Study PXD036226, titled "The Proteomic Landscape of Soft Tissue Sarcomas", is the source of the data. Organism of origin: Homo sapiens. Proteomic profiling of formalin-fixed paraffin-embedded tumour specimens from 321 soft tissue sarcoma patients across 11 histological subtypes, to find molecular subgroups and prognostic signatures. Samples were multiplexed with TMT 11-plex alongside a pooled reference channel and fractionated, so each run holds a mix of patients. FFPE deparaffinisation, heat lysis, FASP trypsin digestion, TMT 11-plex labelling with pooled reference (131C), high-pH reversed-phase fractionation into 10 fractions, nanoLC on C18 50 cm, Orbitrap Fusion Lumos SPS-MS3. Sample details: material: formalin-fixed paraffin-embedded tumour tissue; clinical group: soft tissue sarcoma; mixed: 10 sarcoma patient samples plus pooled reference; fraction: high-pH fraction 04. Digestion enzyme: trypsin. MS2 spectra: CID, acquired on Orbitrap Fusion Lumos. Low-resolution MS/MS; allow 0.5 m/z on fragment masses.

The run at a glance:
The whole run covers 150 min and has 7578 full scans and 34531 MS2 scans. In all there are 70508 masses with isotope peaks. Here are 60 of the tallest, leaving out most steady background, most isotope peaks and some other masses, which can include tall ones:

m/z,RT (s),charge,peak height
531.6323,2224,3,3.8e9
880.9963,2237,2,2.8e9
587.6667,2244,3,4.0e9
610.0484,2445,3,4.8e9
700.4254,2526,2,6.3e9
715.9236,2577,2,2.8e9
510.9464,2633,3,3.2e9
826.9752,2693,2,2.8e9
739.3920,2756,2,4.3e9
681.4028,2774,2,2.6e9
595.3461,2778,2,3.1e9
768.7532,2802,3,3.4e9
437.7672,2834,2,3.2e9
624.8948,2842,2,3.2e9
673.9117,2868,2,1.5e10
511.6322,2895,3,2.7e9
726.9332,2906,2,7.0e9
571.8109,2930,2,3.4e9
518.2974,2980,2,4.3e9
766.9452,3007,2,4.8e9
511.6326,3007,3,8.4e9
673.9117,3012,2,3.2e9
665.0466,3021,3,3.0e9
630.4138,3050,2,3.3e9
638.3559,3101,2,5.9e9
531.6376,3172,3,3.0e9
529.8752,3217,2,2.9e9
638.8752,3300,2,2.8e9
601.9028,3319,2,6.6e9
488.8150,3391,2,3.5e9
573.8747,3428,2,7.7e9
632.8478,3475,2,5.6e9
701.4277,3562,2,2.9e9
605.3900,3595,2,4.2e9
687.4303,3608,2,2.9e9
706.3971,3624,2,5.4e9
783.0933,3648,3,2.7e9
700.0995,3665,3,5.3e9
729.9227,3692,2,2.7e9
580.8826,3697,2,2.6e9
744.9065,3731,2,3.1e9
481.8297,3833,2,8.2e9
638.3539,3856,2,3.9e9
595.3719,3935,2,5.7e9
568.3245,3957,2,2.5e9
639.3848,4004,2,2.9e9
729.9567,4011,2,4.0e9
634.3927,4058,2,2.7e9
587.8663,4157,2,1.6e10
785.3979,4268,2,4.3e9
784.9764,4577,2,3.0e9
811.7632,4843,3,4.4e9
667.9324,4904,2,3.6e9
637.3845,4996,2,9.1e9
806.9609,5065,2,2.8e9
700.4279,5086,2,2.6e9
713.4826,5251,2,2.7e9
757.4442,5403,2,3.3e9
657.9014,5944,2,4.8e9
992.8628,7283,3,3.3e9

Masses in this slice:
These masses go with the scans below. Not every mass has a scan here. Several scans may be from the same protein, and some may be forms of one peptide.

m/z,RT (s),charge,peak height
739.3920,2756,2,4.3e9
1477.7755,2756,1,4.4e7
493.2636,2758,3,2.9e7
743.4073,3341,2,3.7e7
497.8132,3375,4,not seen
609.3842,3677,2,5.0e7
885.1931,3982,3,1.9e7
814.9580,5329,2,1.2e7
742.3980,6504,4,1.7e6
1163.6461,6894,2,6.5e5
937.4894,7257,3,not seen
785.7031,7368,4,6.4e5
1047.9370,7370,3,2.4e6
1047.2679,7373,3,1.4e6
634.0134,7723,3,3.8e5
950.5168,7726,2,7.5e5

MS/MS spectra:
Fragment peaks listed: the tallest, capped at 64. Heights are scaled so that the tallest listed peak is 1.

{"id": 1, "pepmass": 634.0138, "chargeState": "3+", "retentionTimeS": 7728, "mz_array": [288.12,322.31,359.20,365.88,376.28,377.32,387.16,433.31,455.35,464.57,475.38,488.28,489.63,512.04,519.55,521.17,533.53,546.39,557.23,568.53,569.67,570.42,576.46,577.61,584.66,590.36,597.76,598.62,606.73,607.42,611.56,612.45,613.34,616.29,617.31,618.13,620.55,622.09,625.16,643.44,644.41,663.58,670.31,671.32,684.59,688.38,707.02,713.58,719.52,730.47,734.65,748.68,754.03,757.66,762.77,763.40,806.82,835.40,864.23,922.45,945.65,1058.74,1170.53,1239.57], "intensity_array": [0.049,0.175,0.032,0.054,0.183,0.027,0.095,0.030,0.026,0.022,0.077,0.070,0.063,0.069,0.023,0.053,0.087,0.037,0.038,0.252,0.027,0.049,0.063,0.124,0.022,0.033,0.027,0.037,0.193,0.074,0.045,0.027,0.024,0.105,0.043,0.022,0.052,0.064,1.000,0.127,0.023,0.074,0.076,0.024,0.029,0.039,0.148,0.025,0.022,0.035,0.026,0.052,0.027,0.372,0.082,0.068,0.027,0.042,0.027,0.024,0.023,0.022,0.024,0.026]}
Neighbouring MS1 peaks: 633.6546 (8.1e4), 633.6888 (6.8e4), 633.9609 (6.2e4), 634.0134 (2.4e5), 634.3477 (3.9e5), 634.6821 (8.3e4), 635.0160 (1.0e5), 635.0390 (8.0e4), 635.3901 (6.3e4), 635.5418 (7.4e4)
Top candidate: (+42.01)-MNVTSLFSFTSPAVK(+229.16)
Match confidence: 99%
Also possible: n/a
Protein: Mothers against decapentaplegic homolog 1 (SMAD1, Q15797)
Fragment annotation: 288.12 (b(2)), 322.31 (y(4)^2), 376.28 (y(1)), 377.32 (y(1) M+1), 387.16 (b(3)), 475.38 (y(2)), 488.28 (b(4)), 533.53 (y(8)^2), 546.39 (y(3)), 557.23 (b(5)-H2O), 606.73 (y(9)^2), 643.44 (y(4)), 644.41 (y(4) M+1), 663.58 (y(10)^2), 670.31 (b(6)-H2O), 688.38 (b(6)), 707.02 (y(11)^2), 730.47 (y(5)), 757.66 (y(12)^2), 762.77 (b(14)^2), 835.40 (b(7)), 922.45 (b(8)), 1170.53 (b(10)), 1239.57 (b(11)-H2O)

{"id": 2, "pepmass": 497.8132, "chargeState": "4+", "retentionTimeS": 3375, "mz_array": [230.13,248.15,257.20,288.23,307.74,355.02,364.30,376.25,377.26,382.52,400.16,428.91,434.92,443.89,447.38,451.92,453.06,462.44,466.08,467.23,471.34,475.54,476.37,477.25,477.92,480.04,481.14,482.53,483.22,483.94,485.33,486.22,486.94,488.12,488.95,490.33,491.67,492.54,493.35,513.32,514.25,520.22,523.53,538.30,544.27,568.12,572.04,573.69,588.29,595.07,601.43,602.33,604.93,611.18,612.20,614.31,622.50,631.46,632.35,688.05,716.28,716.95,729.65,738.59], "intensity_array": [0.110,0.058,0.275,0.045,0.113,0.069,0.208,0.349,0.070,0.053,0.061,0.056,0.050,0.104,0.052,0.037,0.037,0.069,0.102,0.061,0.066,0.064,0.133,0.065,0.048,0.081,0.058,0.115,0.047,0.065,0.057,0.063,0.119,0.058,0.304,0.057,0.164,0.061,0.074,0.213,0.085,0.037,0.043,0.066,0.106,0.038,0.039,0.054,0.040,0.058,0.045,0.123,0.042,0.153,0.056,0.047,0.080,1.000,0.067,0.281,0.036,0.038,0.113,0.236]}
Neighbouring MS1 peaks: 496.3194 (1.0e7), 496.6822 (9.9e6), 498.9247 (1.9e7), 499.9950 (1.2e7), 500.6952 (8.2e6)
Top candidate: (+229.16)-K(+229.16)VLSPYDLTHK(+229.16)
Match confidence: 99%
Also possible: n/a
Protein: Large ribosomal subunit protein uL16m (MRPL16, Q9NX20)
Fragment annotation: 257.20 (y(2)^2), 307.74 (y(3)^2), 364.30 (y(4)^2), 376.25 (y(1)), 377.26 (y(1) M+1), 443.89 (b(4)^2), 513.32 (y(2)), 514.25 (y(2) M+1), 614.31 (y(3)), 622.50 (b(7)-H2O^2), 631.46 (b(7)^2), 688.05 (b(8)^2), 729.65 (b(9)-H2O^2), 738.59 (b(9)^2)

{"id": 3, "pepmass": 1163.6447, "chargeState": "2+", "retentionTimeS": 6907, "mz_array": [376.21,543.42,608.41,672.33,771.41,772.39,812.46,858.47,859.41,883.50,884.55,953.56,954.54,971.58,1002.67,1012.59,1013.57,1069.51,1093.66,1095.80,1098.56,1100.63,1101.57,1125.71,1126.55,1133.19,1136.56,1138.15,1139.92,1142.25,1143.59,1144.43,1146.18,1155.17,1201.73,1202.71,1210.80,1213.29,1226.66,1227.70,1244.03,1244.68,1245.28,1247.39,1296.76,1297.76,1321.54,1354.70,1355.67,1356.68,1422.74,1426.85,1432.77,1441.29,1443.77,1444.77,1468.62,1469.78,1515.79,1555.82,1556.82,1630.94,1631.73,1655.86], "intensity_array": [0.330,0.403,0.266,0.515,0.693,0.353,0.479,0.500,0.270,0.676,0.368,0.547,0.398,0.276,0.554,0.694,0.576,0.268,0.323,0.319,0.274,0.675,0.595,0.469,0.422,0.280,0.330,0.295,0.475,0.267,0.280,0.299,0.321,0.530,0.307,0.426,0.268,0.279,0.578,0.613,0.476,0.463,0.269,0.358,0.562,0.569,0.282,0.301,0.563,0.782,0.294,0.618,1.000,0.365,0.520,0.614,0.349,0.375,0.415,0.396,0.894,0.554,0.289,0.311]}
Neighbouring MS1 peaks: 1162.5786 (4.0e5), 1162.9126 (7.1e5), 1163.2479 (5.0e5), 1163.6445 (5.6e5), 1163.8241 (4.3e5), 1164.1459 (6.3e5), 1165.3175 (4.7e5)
Top candidate: (+229.16)-ALEEVSIETIEAGFMTK(+229.16)
Match confidence: 99%
Also possible: n/a
Protein: Isocitrate dehydrogenase [NADP] cytoplasmic (IDH1, O75874)
Fragment annotation: 376.21 (y(1)), 543.42 (b(3)), 608.41 (y(3)), 672.33 (b(4)), 771.41 (b(5)), 772.39 (b(5) M+1), 812.46 (y(5)), 858.47 (b(6)), 859.41 (b(6) M+1), 883.50 (y(6)), 884.55 (y(6) M+1), 953.56 (b(7)-H2O), 954.54 (b(7)-H2O M+1), 971.58 (b(7)), 1012.59 (y(7)), 1100.63 (b(8)), 1101.57 (b(8) M+1), 1125.71 (y(8)), 1126.55 (y(8) M+1), 1201.73 (b(9)), 1226.66 (y(9)), 1296.76 (b(10)-H2O), 1297.76 (b(10)-H2O M+1), 1355.67 (y(10)), 1443.77 (b(11)), 1468.62 (y(11)), 1469.78 (y(11) M+1), 1555.82 (y(12))

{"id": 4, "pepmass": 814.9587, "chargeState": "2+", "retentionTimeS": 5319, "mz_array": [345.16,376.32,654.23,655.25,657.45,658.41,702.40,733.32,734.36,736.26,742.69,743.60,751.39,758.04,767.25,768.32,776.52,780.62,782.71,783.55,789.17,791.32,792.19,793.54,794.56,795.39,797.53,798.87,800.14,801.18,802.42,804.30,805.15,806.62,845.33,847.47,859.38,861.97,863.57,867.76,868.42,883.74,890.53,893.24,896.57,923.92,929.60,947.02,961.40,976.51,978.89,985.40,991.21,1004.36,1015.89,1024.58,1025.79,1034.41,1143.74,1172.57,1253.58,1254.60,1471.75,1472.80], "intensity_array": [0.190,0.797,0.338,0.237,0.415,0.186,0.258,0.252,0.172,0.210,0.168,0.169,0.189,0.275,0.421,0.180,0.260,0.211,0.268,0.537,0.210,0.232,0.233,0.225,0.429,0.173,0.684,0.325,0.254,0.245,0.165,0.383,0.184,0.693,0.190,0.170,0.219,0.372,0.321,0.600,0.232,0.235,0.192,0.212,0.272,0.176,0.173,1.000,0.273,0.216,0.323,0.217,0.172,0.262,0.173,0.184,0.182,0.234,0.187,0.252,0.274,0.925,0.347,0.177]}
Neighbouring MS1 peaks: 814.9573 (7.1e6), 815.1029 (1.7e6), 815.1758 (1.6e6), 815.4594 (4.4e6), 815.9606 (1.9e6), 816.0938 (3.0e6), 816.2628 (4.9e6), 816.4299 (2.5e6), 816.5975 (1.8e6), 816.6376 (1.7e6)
Top candidate: (+229.16)-DIFQEIYDK(+229.16)
Match confidence: 99%
Also possible: n/a
Protein: Isocitrate dehydrogenase [NADP] cytoplasmic (IDH1, O75874)
Fragment annotation: 345.16 (b(1)), 376.32 (y(1)), 654.23 (y(3)), 733.32 (b(4)), 767.25 (y(4)), 768.32 (y(4) M+1), 845.33 (b(5)-NH3), 896.57 (y(5)), 1024.58 (y(6)), 1253.58 (b(8))

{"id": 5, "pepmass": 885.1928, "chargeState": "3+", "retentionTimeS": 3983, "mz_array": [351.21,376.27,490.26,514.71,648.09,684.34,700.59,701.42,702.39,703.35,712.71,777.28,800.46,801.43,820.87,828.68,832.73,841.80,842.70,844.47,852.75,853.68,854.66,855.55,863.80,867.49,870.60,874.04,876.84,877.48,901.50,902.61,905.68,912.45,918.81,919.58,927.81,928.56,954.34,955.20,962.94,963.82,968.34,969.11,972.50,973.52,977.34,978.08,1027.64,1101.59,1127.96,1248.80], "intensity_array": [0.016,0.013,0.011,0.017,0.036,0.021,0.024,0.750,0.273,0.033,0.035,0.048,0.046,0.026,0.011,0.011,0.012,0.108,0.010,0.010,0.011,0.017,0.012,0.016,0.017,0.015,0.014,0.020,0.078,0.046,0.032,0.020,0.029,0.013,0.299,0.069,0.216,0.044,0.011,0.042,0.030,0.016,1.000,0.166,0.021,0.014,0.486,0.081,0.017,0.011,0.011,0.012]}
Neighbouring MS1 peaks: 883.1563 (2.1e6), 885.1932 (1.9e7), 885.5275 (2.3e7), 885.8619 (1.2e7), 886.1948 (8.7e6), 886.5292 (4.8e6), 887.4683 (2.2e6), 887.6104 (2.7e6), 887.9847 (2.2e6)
Top candidate: (+229.16)-E(+14.02)K(+229.16)LIAPVAEEEATVPNNK(+229.16)
Match confidence: 65%
Also possible: (+229.16)-EK(+229.16)LIAPVAE(+14.02)EEATVPNNK(+229.16) [10%]; (+229.16)-EK(+229.16)LIAPVAEE(+14.02)EATVPNNK(+229.16) [5%]; another sequence or form [20%]
The doubt is over which residue is modified.
Protein: L-lactate dehydrogenase B chain (LDHB, P07195)
Fragment annotation under the best match: 648.09 (b(8)^2), 684.34 (y(4)-NH3), 701.42 (y(4)), 712.71 (b(9)^2), 777.28 (b(10)^2), 800.46 (y(5)), 801.43 (y(5) M+1), 841.80 (b(11)^2), 901.50 (y(6)), 902.61 (y(6) M+1), 918.81 (b(13)-H2O^2), 927.81 (b(13)^2), 968.34 (b(14)-H2O^2), 972.50 (y(7)), 973.52 (y(7) M+1), 977.34 (b(14)^2)

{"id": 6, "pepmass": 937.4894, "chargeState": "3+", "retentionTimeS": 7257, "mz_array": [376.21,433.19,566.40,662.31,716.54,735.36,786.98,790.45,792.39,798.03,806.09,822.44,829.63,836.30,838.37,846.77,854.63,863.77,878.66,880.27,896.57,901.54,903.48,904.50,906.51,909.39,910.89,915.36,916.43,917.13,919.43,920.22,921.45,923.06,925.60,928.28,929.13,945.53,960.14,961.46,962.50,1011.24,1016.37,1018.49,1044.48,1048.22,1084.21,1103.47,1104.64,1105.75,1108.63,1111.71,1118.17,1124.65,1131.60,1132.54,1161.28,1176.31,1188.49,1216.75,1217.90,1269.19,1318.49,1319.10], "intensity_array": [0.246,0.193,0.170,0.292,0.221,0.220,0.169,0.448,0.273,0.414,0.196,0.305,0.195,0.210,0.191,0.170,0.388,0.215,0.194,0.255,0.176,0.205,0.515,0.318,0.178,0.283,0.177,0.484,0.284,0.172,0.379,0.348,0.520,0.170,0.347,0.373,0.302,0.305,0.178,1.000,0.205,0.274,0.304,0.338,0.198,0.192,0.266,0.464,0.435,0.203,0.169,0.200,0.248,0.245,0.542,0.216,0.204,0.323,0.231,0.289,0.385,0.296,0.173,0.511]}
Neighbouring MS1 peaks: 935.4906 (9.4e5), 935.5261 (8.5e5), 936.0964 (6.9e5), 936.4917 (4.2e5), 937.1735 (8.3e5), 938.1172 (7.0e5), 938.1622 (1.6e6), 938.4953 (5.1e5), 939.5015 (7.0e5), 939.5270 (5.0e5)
Top candidate: (+229.16)-N(+0.98)DFQLIGIQDGYLSLLQDSGEVR
Match confidence: 80%
Also possible: (+229.16)-NDFQ(+0.98)LIGIQDGYLSLLQDSGEVR [20%]
The doubt is over which residue is modified.
Protein: Eukaryotic translation initiation factor 5A-1 (EIF5A, P63241)
Fragment annotation under the best match: 662.31 (y(6)), 716.54 (b(11)^2), 735.36 (b(4)), 790.45 (y(7)), 798.03 (b(12)^2), 854.63 (b(13)^2), 903.48 (y(8)), 904.50 (y(8) M+1), 925.60 (y(17)^2), 945.53 (b(15)-H2O^2), 961.46 (b(6)), 962.50 (b(6) M+1), 1011.24 (b(16)^2), 1016.37 (y(9)), 1018.49 (b(7)), 1103.47 (y(10)), 1131.60 (b(8)), 1176.31 (y(21)^2 or b(19)^2), 1216.75 (y(11)), 1269.19 (b(21)^2), 1319.10 (b(22)^2)

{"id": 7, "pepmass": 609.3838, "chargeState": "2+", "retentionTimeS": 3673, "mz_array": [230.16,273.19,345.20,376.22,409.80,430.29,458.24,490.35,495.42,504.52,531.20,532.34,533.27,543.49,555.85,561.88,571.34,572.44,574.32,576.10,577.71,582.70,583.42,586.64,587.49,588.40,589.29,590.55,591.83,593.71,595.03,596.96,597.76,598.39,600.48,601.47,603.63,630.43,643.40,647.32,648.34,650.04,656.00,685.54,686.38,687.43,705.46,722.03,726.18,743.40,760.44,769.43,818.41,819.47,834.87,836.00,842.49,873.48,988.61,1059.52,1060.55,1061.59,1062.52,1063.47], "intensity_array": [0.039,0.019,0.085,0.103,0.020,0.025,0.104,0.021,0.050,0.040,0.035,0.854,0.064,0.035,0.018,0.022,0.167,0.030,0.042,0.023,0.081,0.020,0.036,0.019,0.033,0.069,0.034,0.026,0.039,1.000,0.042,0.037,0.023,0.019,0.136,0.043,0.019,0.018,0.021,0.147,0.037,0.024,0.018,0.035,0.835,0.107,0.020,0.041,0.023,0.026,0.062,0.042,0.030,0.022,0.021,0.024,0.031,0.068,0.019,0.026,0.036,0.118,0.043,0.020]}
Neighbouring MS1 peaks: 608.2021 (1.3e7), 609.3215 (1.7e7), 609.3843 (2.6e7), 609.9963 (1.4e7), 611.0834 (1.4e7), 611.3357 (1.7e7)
Top candidate: (+229.16)-DLLN(+0.98)GVK(+229.16)
Match confidence: 99%
Also possible: n/a
Protein: CCA tRNA nucleotidyltransferase 1, mitochondrial (TRNT1, Q96Q11) (or a close relative)
Fragment annotation: 345.20 (b(1)), 376.22 (y(1)), 430.29 (a(2)), 458.24 (b(2)), 532.34 (y(3)), 533.27 (y(3) M+1), 571.34 (b(3)), 572.44 (b(3) M+1), 600.48 (parent-H2O^2), 647.32 (y(4)), 648.34 (y(4) M+1), 686.38 (b(4)), 687.43 (b(4) M+1), 760.44 (y(5)), 842.49 (b(6)), 873.48 (y(6))

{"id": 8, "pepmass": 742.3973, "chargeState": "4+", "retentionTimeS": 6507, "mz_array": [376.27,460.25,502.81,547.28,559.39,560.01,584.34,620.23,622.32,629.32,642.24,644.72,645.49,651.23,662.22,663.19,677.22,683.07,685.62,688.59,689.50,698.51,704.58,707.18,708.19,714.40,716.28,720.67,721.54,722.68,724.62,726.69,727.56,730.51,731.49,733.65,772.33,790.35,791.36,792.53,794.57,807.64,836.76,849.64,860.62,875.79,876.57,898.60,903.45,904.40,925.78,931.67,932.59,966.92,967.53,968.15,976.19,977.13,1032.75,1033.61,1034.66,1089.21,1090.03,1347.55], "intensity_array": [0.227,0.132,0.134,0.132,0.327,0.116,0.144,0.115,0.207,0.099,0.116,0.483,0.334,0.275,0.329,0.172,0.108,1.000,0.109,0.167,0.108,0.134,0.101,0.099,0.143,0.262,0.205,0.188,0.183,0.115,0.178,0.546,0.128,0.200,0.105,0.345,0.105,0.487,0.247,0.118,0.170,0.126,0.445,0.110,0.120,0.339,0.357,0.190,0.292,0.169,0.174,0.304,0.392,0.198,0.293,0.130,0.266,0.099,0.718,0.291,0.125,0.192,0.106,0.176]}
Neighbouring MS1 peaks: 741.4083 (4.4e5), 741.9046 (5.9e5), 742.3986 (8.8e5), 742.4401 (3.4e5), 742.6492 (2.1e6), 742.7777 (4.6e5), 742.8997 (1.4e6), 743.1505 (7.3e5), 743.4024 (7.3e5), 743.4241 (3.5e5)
Top candidate: (+229.16)-RN(+0.98)DFQLIGIQDGYLSLLQDSGEVR
Match confidence: 70%
Also possible: (+229.16)-RNDFQ(+0.98)LIGIQDGYLSLLQDSGEVR [20%]
The doubt is over which residue is modified.
Protein: Eukaryotic translation initiation factor 5A-1 (EIF5A, P63241)
Fragment annotation under the best match: 460.25 (y(4)), 502.81 (b(6)^2), 547.28 (y(5)), 559.39 (b(7)^2), 644.72 (b(9)^2), 662.22 (y(6)), 663.19 (y(6) M+1), 772.33 (y(7)-H2O), 790.35 (y(7)), 791.36 (y(7) M+1), 794.57 (b(12)^2), 875.79 (b(13)^2), 903.45 (y(8)), 904.40 (y(8) M+1), 925.78 (y(17)^2), 932.59 (b(14)^2), 976.19 (b(15)^2), 1032.75 (b(16)^2), 1089.21 (b(17)^2), 1347.55 (b(22)^2)

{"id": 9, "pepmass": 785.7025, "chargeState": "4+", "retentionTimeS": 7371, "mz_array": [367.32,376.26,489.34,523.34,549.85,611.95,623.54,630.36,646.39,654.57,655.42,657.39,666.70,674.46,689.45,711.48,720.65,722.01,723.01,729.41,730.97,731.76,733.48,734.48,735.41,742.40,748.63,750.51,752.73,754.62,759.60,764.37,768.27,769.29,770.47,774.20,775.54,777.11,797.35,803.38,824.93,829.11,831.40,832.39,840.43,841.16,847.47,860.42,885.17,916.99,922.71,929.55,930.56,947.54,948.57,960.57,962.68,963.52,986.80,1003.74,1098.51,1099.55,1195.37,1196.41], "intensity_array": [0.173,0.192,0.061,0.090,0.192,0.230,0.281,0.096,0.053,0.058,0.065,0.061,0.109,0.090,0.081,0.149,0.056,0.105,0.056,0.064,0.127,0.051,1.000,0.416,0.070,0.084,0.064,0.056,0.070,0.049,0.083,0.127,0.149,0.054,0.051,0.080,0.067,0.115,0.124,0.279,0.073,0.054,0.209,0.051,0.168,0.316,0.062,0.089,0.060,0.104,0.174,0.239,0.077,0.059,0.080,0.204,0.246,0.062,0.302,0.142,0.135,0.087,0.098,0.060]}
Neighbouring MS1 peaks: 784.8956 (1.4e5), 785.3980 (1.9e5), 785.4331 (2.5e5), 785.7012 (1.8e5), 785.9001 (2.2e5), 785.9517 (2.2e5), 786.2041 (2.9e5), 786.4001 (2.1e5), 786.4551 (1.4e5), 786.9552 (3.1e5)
Top candidate: (+229.16)-EWATNPGLFSQPVPAVPVSSIPLFK(+229.16)
Match confidence: 90%
Also possible: n/a
Protein: NGFI-A-binding protein 2 (NAB2, Q15742)
Fragment annotation: 367.32 (y(4)^2), 376.26 (y(1)), 523.34 (y(2)), 733.48 (y(4)), 734.48 (y(4) M+1), 742.40 (y(12)^2), 829.11 (b(13)^2), 831.40 (b(5)), 832.39 (b(5) M+1), 840.43 (y(14)^2), 962.68 (b(16)^2), 1098.51 (b(8)), 1099.55 (b(8) M+1), 1195.37 (b(21)-H2O^2)

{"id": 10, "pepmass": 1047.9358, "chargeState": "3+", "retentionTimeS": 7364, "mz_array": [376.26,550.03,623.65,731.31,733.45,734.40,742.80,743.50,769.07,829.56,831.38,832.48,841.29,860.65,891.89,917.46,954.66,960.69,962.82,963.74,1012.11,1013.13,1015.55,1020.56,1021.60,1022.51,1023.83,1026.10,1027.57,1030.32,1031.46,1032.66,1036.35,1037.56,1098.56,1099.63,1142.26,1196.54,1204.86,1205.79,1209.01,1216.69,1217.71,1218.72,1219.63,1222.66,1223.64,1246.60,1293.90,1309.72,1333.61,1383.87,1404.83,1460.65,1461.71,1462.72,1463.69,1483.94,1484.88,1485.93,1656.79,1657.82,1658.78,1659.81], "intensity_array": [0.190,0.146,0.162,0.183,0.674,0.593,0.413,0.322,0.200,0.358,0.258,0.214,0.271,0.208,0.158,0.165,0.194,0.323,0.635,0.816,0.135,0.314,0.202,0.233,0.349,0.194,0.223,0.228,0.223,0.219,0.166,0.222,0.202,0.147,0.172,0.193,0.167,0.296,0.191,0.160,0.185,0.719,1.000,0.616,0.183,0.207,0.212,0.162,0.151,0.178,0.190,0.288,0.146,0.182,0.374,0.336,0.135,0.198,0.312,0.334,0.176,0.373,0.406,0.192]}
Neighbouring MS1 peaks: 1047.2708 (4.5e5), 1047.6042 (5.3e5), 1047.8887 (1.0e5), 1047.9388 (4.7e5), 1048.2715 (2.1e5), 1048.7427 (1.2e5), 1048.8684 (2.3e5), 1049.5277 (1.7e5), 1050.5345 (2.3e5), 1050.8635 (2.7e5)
Top candidate: (+229.16)-EWATN(+0.98)PGLFSQPVPAVPVSSIPLFK(+229.16) picked at isotope +1
Match confidence: 85%
Also possible: another sequence or form [15%]
Protein: NGFI-A-binding protein 2 (NAB2, Q15742)
Fragment annotation: 376.26 (y(1)), 733.45 (y(4)), 742.80 (y(12)^2), 829.56 (b(13)^2), 962.82 (b(16)^2), 1020.56 (y(7)), 1021.60 (y(17)^2), 1099.63 (b(8)), 1204.86 (b(21)^2), 1216.69 (y(9)), 1246.60 (b(9)), 1309.72 (b(23)^2), 1333.61 (b(10)), 1461.71 (b(11)), 1462.72 (b(11) M+1), 1483.94 (y(12)), 1657.82 (b(13)), 1658.78 (b(13) M+1)

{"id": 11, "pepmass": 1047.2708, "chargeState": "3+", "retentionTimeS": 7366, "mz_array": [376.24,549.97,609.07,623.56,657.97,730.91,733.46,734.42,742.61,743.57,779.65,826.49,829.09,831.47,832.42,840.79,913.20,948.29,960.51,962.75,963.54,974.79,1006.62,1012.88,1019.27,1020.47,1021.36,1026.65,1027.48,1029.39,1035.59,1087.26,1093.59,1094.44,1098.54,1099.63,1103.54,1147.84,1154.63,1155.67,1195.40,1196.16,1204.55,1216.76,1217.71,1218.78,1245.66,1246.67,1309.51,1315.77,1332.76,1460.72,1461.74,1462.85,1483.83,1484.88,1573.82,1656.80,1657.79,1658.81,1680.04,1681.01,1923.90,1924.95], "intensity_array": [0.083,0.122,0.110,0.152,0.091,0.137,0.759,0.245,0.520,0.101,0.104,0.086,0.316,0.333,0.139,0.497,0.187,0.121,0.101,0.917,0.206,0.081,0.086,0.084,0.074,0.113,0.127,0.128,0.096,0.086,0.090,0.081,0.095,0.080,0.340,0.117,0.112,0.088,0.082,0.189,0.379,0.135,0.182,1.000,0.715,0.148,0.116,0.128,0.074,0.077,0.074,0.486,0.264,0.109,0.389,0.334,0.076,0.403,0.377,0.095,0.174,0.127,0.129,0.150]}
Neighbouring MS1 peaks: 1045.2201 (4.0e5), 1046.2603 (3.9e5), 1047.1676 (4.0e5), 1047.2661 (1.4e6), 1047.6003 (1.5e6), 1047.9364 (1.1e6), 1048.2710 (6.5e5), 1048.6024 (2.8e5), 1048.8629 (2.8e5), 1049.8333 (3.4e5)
The same neutral mass as scan 9, at another charge and at about the same time. The peaks in common include scan 9's b(5), b(8), b(13)^2, b(16)^2, y(1), y(4), y(12)^2 and y(14)^2.
Top candidate: (+229.16)-EWATNPGLFSQPVPAVPVSSIPLFK(+229.16)
Match confidence: 90%
Also possible: n/a
Protein: NGFI-A-binding protein 2 (NAB2, Q15742)
Fragment annotation: 376.24 (y(1)), 549.97 (b(8)^2), 609.07 (y(9)^2), 730.91 (b(11)^2), 733.46 (y(4)), 734.42 (y(4) M+1), 742.61 (y(12)^2), 779.65 (b(12)^2), 829.09 (b(13)^2), 831.47 (b(5)), 832.42 (b(5) M+1), 840.79 (y(14)^2), 913.20 (b(15)^2), 948.29 (y(16)^2), 962.75 (b(16)^2), 1020.47 (y(7)), 1098.54 (b(8)), 1099.63 (b(8) M+1), 1147.84 (b(20)^2), 1155.67 (y(20)^2), 1195.40 (b(21)-H2O^2), 1204.55 (b(21)^2), 1216.76 (y(9)), 1217.71 (y(9) M+1), 1245.66 (b(9)), 1309.51 (b(23)^2), 1315.77 (y(10)), 1332.76 (b(10)), 1460.72 (b(11)), 1461.74 (b(11) M+1), 1483.83 (y(12)), 1484.88 (y(12) M+1), 1656.80 (b(13)), 1657.79 (b(13) M+1), 1680.04 (y(14)), 1681.01 (y(14) M+1), 1923.90 (b(16)), 1924.95 (b(16) M+1)

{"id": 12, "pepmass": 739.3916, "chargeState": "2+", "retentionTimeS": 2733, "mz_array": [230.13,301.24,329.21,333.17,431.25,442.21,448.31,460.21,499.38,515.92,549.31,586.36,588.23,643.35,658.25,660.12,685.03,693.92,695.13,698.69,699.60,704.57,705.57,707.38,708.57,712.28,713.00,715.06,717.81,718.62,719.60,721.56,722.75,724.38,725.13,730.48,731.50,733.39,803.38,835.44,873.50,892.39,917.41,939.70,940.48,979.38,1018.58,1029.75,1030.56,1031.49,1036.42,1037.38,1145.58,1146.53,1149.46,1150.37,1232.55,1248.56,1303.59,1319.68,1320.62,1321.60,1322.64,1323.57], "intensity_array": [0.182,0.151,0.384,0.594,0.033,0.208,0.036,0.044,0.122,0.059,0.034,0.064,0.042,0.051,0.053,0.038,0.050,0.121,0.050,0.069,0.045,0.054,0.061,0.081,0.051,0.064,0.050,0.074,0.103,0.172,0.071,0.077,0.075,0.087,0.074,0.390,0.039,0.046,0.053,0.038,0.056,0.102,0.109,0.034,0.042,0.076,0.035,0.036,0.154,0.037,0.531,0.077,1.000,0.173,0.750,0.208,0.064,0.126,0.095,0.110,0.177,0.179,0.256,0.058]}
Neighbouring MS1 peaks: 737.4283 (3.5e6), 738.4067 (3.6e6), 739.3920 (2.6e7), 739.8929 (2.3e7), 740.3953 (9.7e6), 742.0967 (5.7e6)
Top candidate: (+229.16)-VIGSGC(+57.02)NLDSAR
Match confidence: 99%
Also possible: n/a
Protein: L-lactate dehydrogenase B chain (LDHB, P07195) (or a close relative)
Fragment annotation: 301.24 (a(1)), 329.21 (b(1)), 333.17 (y(3)), 431.25 (y(4)-NH3), 442.21 (b(2)), 448.31 (y(4)), 499.38 (b(3)), 586.36 (b(4)), 643.35 (b(5)), 658.25 (y(6)-NH3), 730.48 (parent-H2O^2), 803.38 (b(6)), 835.44 (y(7)), 892.39 (y(8)), 917.41 (b(7)), 979.38 (y(9)), 1030.56 (b(8)), 1031.49 (b(8) M+1), 1036.42 (y(10)), 1037.38 (y(10) M+1), 1145.58 (b(9)), 1146.53 (b(9) M+1), 1149.46 (y(11)), 1150.37 (y(11) M+1), 1232.55 (b(10)), 1303.59 (b(11))

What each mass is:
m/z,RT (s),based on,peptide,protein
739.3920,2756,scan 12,(+229.16)-VIGSGC(+57.02)NLDSAR,LDHB (or a close relative)
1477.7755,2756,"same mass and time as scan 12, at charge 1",(+229.16)-VIGSGC(+57.02)NLDSAR,LDHB (or a close relative)
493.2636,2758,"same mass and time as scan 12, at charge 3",(+229.16)-VIGSGC(+57.02)NLDSAR,LDHB (or a close relative)
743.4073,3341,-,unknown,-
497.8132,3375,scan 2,(+229.16)-K(+229.16)VLSPYDLTHK(+229.16),MRPL16
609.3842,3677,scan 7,(+229.16)-DLLN(+0.98)GVK(+229.16),TRNT1 (or a close relative)
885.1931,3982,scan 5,(+229.16)-E(+14.02)K(+229.16)LIAPVAEEEATVPNNK(+229.16) (site uncertain),LDHB
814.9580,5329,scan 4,(+229.16)-DIFQEIYDK(+229.16),IDH1
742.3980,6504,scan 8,(+229.16)-RN(+0.98)DFQLIGIQDGYLSLLQDSGEVR (site uncertain),EIF5A
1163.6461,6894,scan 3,(+229.16)-ALEEVSIETIEAGFMTK(+229.16),IDH1
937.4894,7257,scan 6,(+229.16)-N(+0.98)DFQLIGIQDGYLSLLQDSGEVR (site uncertain),EIF5A
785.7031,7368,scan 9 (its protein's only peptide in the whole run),(+229.16)-EWATNPGLFSQPVPAVPVSSIPLFK(+229.16),NAB2 (rests on one peptide)
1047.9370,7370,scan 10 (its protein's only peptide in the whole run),(+229.16)-EWATN(+0.98)PGLFSQPVPAVPVSSIPLFK(+229.16) picked at isotope +1,NAB2 (rests on one peptide)
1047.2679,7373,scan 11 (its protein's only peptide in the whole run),(+229.16)-EWATNPGLFSQPVPAVPVSSIPLFK(+229.16),NAB2 (rests on one peptide)
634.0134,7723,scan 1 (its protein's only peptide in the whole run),(+42.01)-MNVTSLFSFTSPAVK(+229.16),SMAD1 (rests on one peptide)
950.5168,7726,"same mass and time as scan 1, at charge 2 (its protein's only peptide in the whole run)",(+42.01)-MNVTSLFSFTSPAVK(+229.16),SMAD1 (rests on one peptide)

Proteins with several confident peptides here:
- Scans 3 and 4: 2 peptides of Isocitrate dehydrogenase [NADP] cytoplasmic (IDH1, O75874). These scans cover residues 225-233 and 358-374 of its 414 residues.
- Scans 5 and 12: 2 peptides of L-lactate dehydrogenase B chain (LDHB, P07195). These scans cover residues 6-23 and 159-170 of its 334 residues. 1 of the peptides could also come from a close relative.
- Scans 6 and 8: 2 peptides of Eukaryotic translation initiation factor 5A-1 (EIF5A, P63241). These scans cover residues 86-109 of its 154 residues.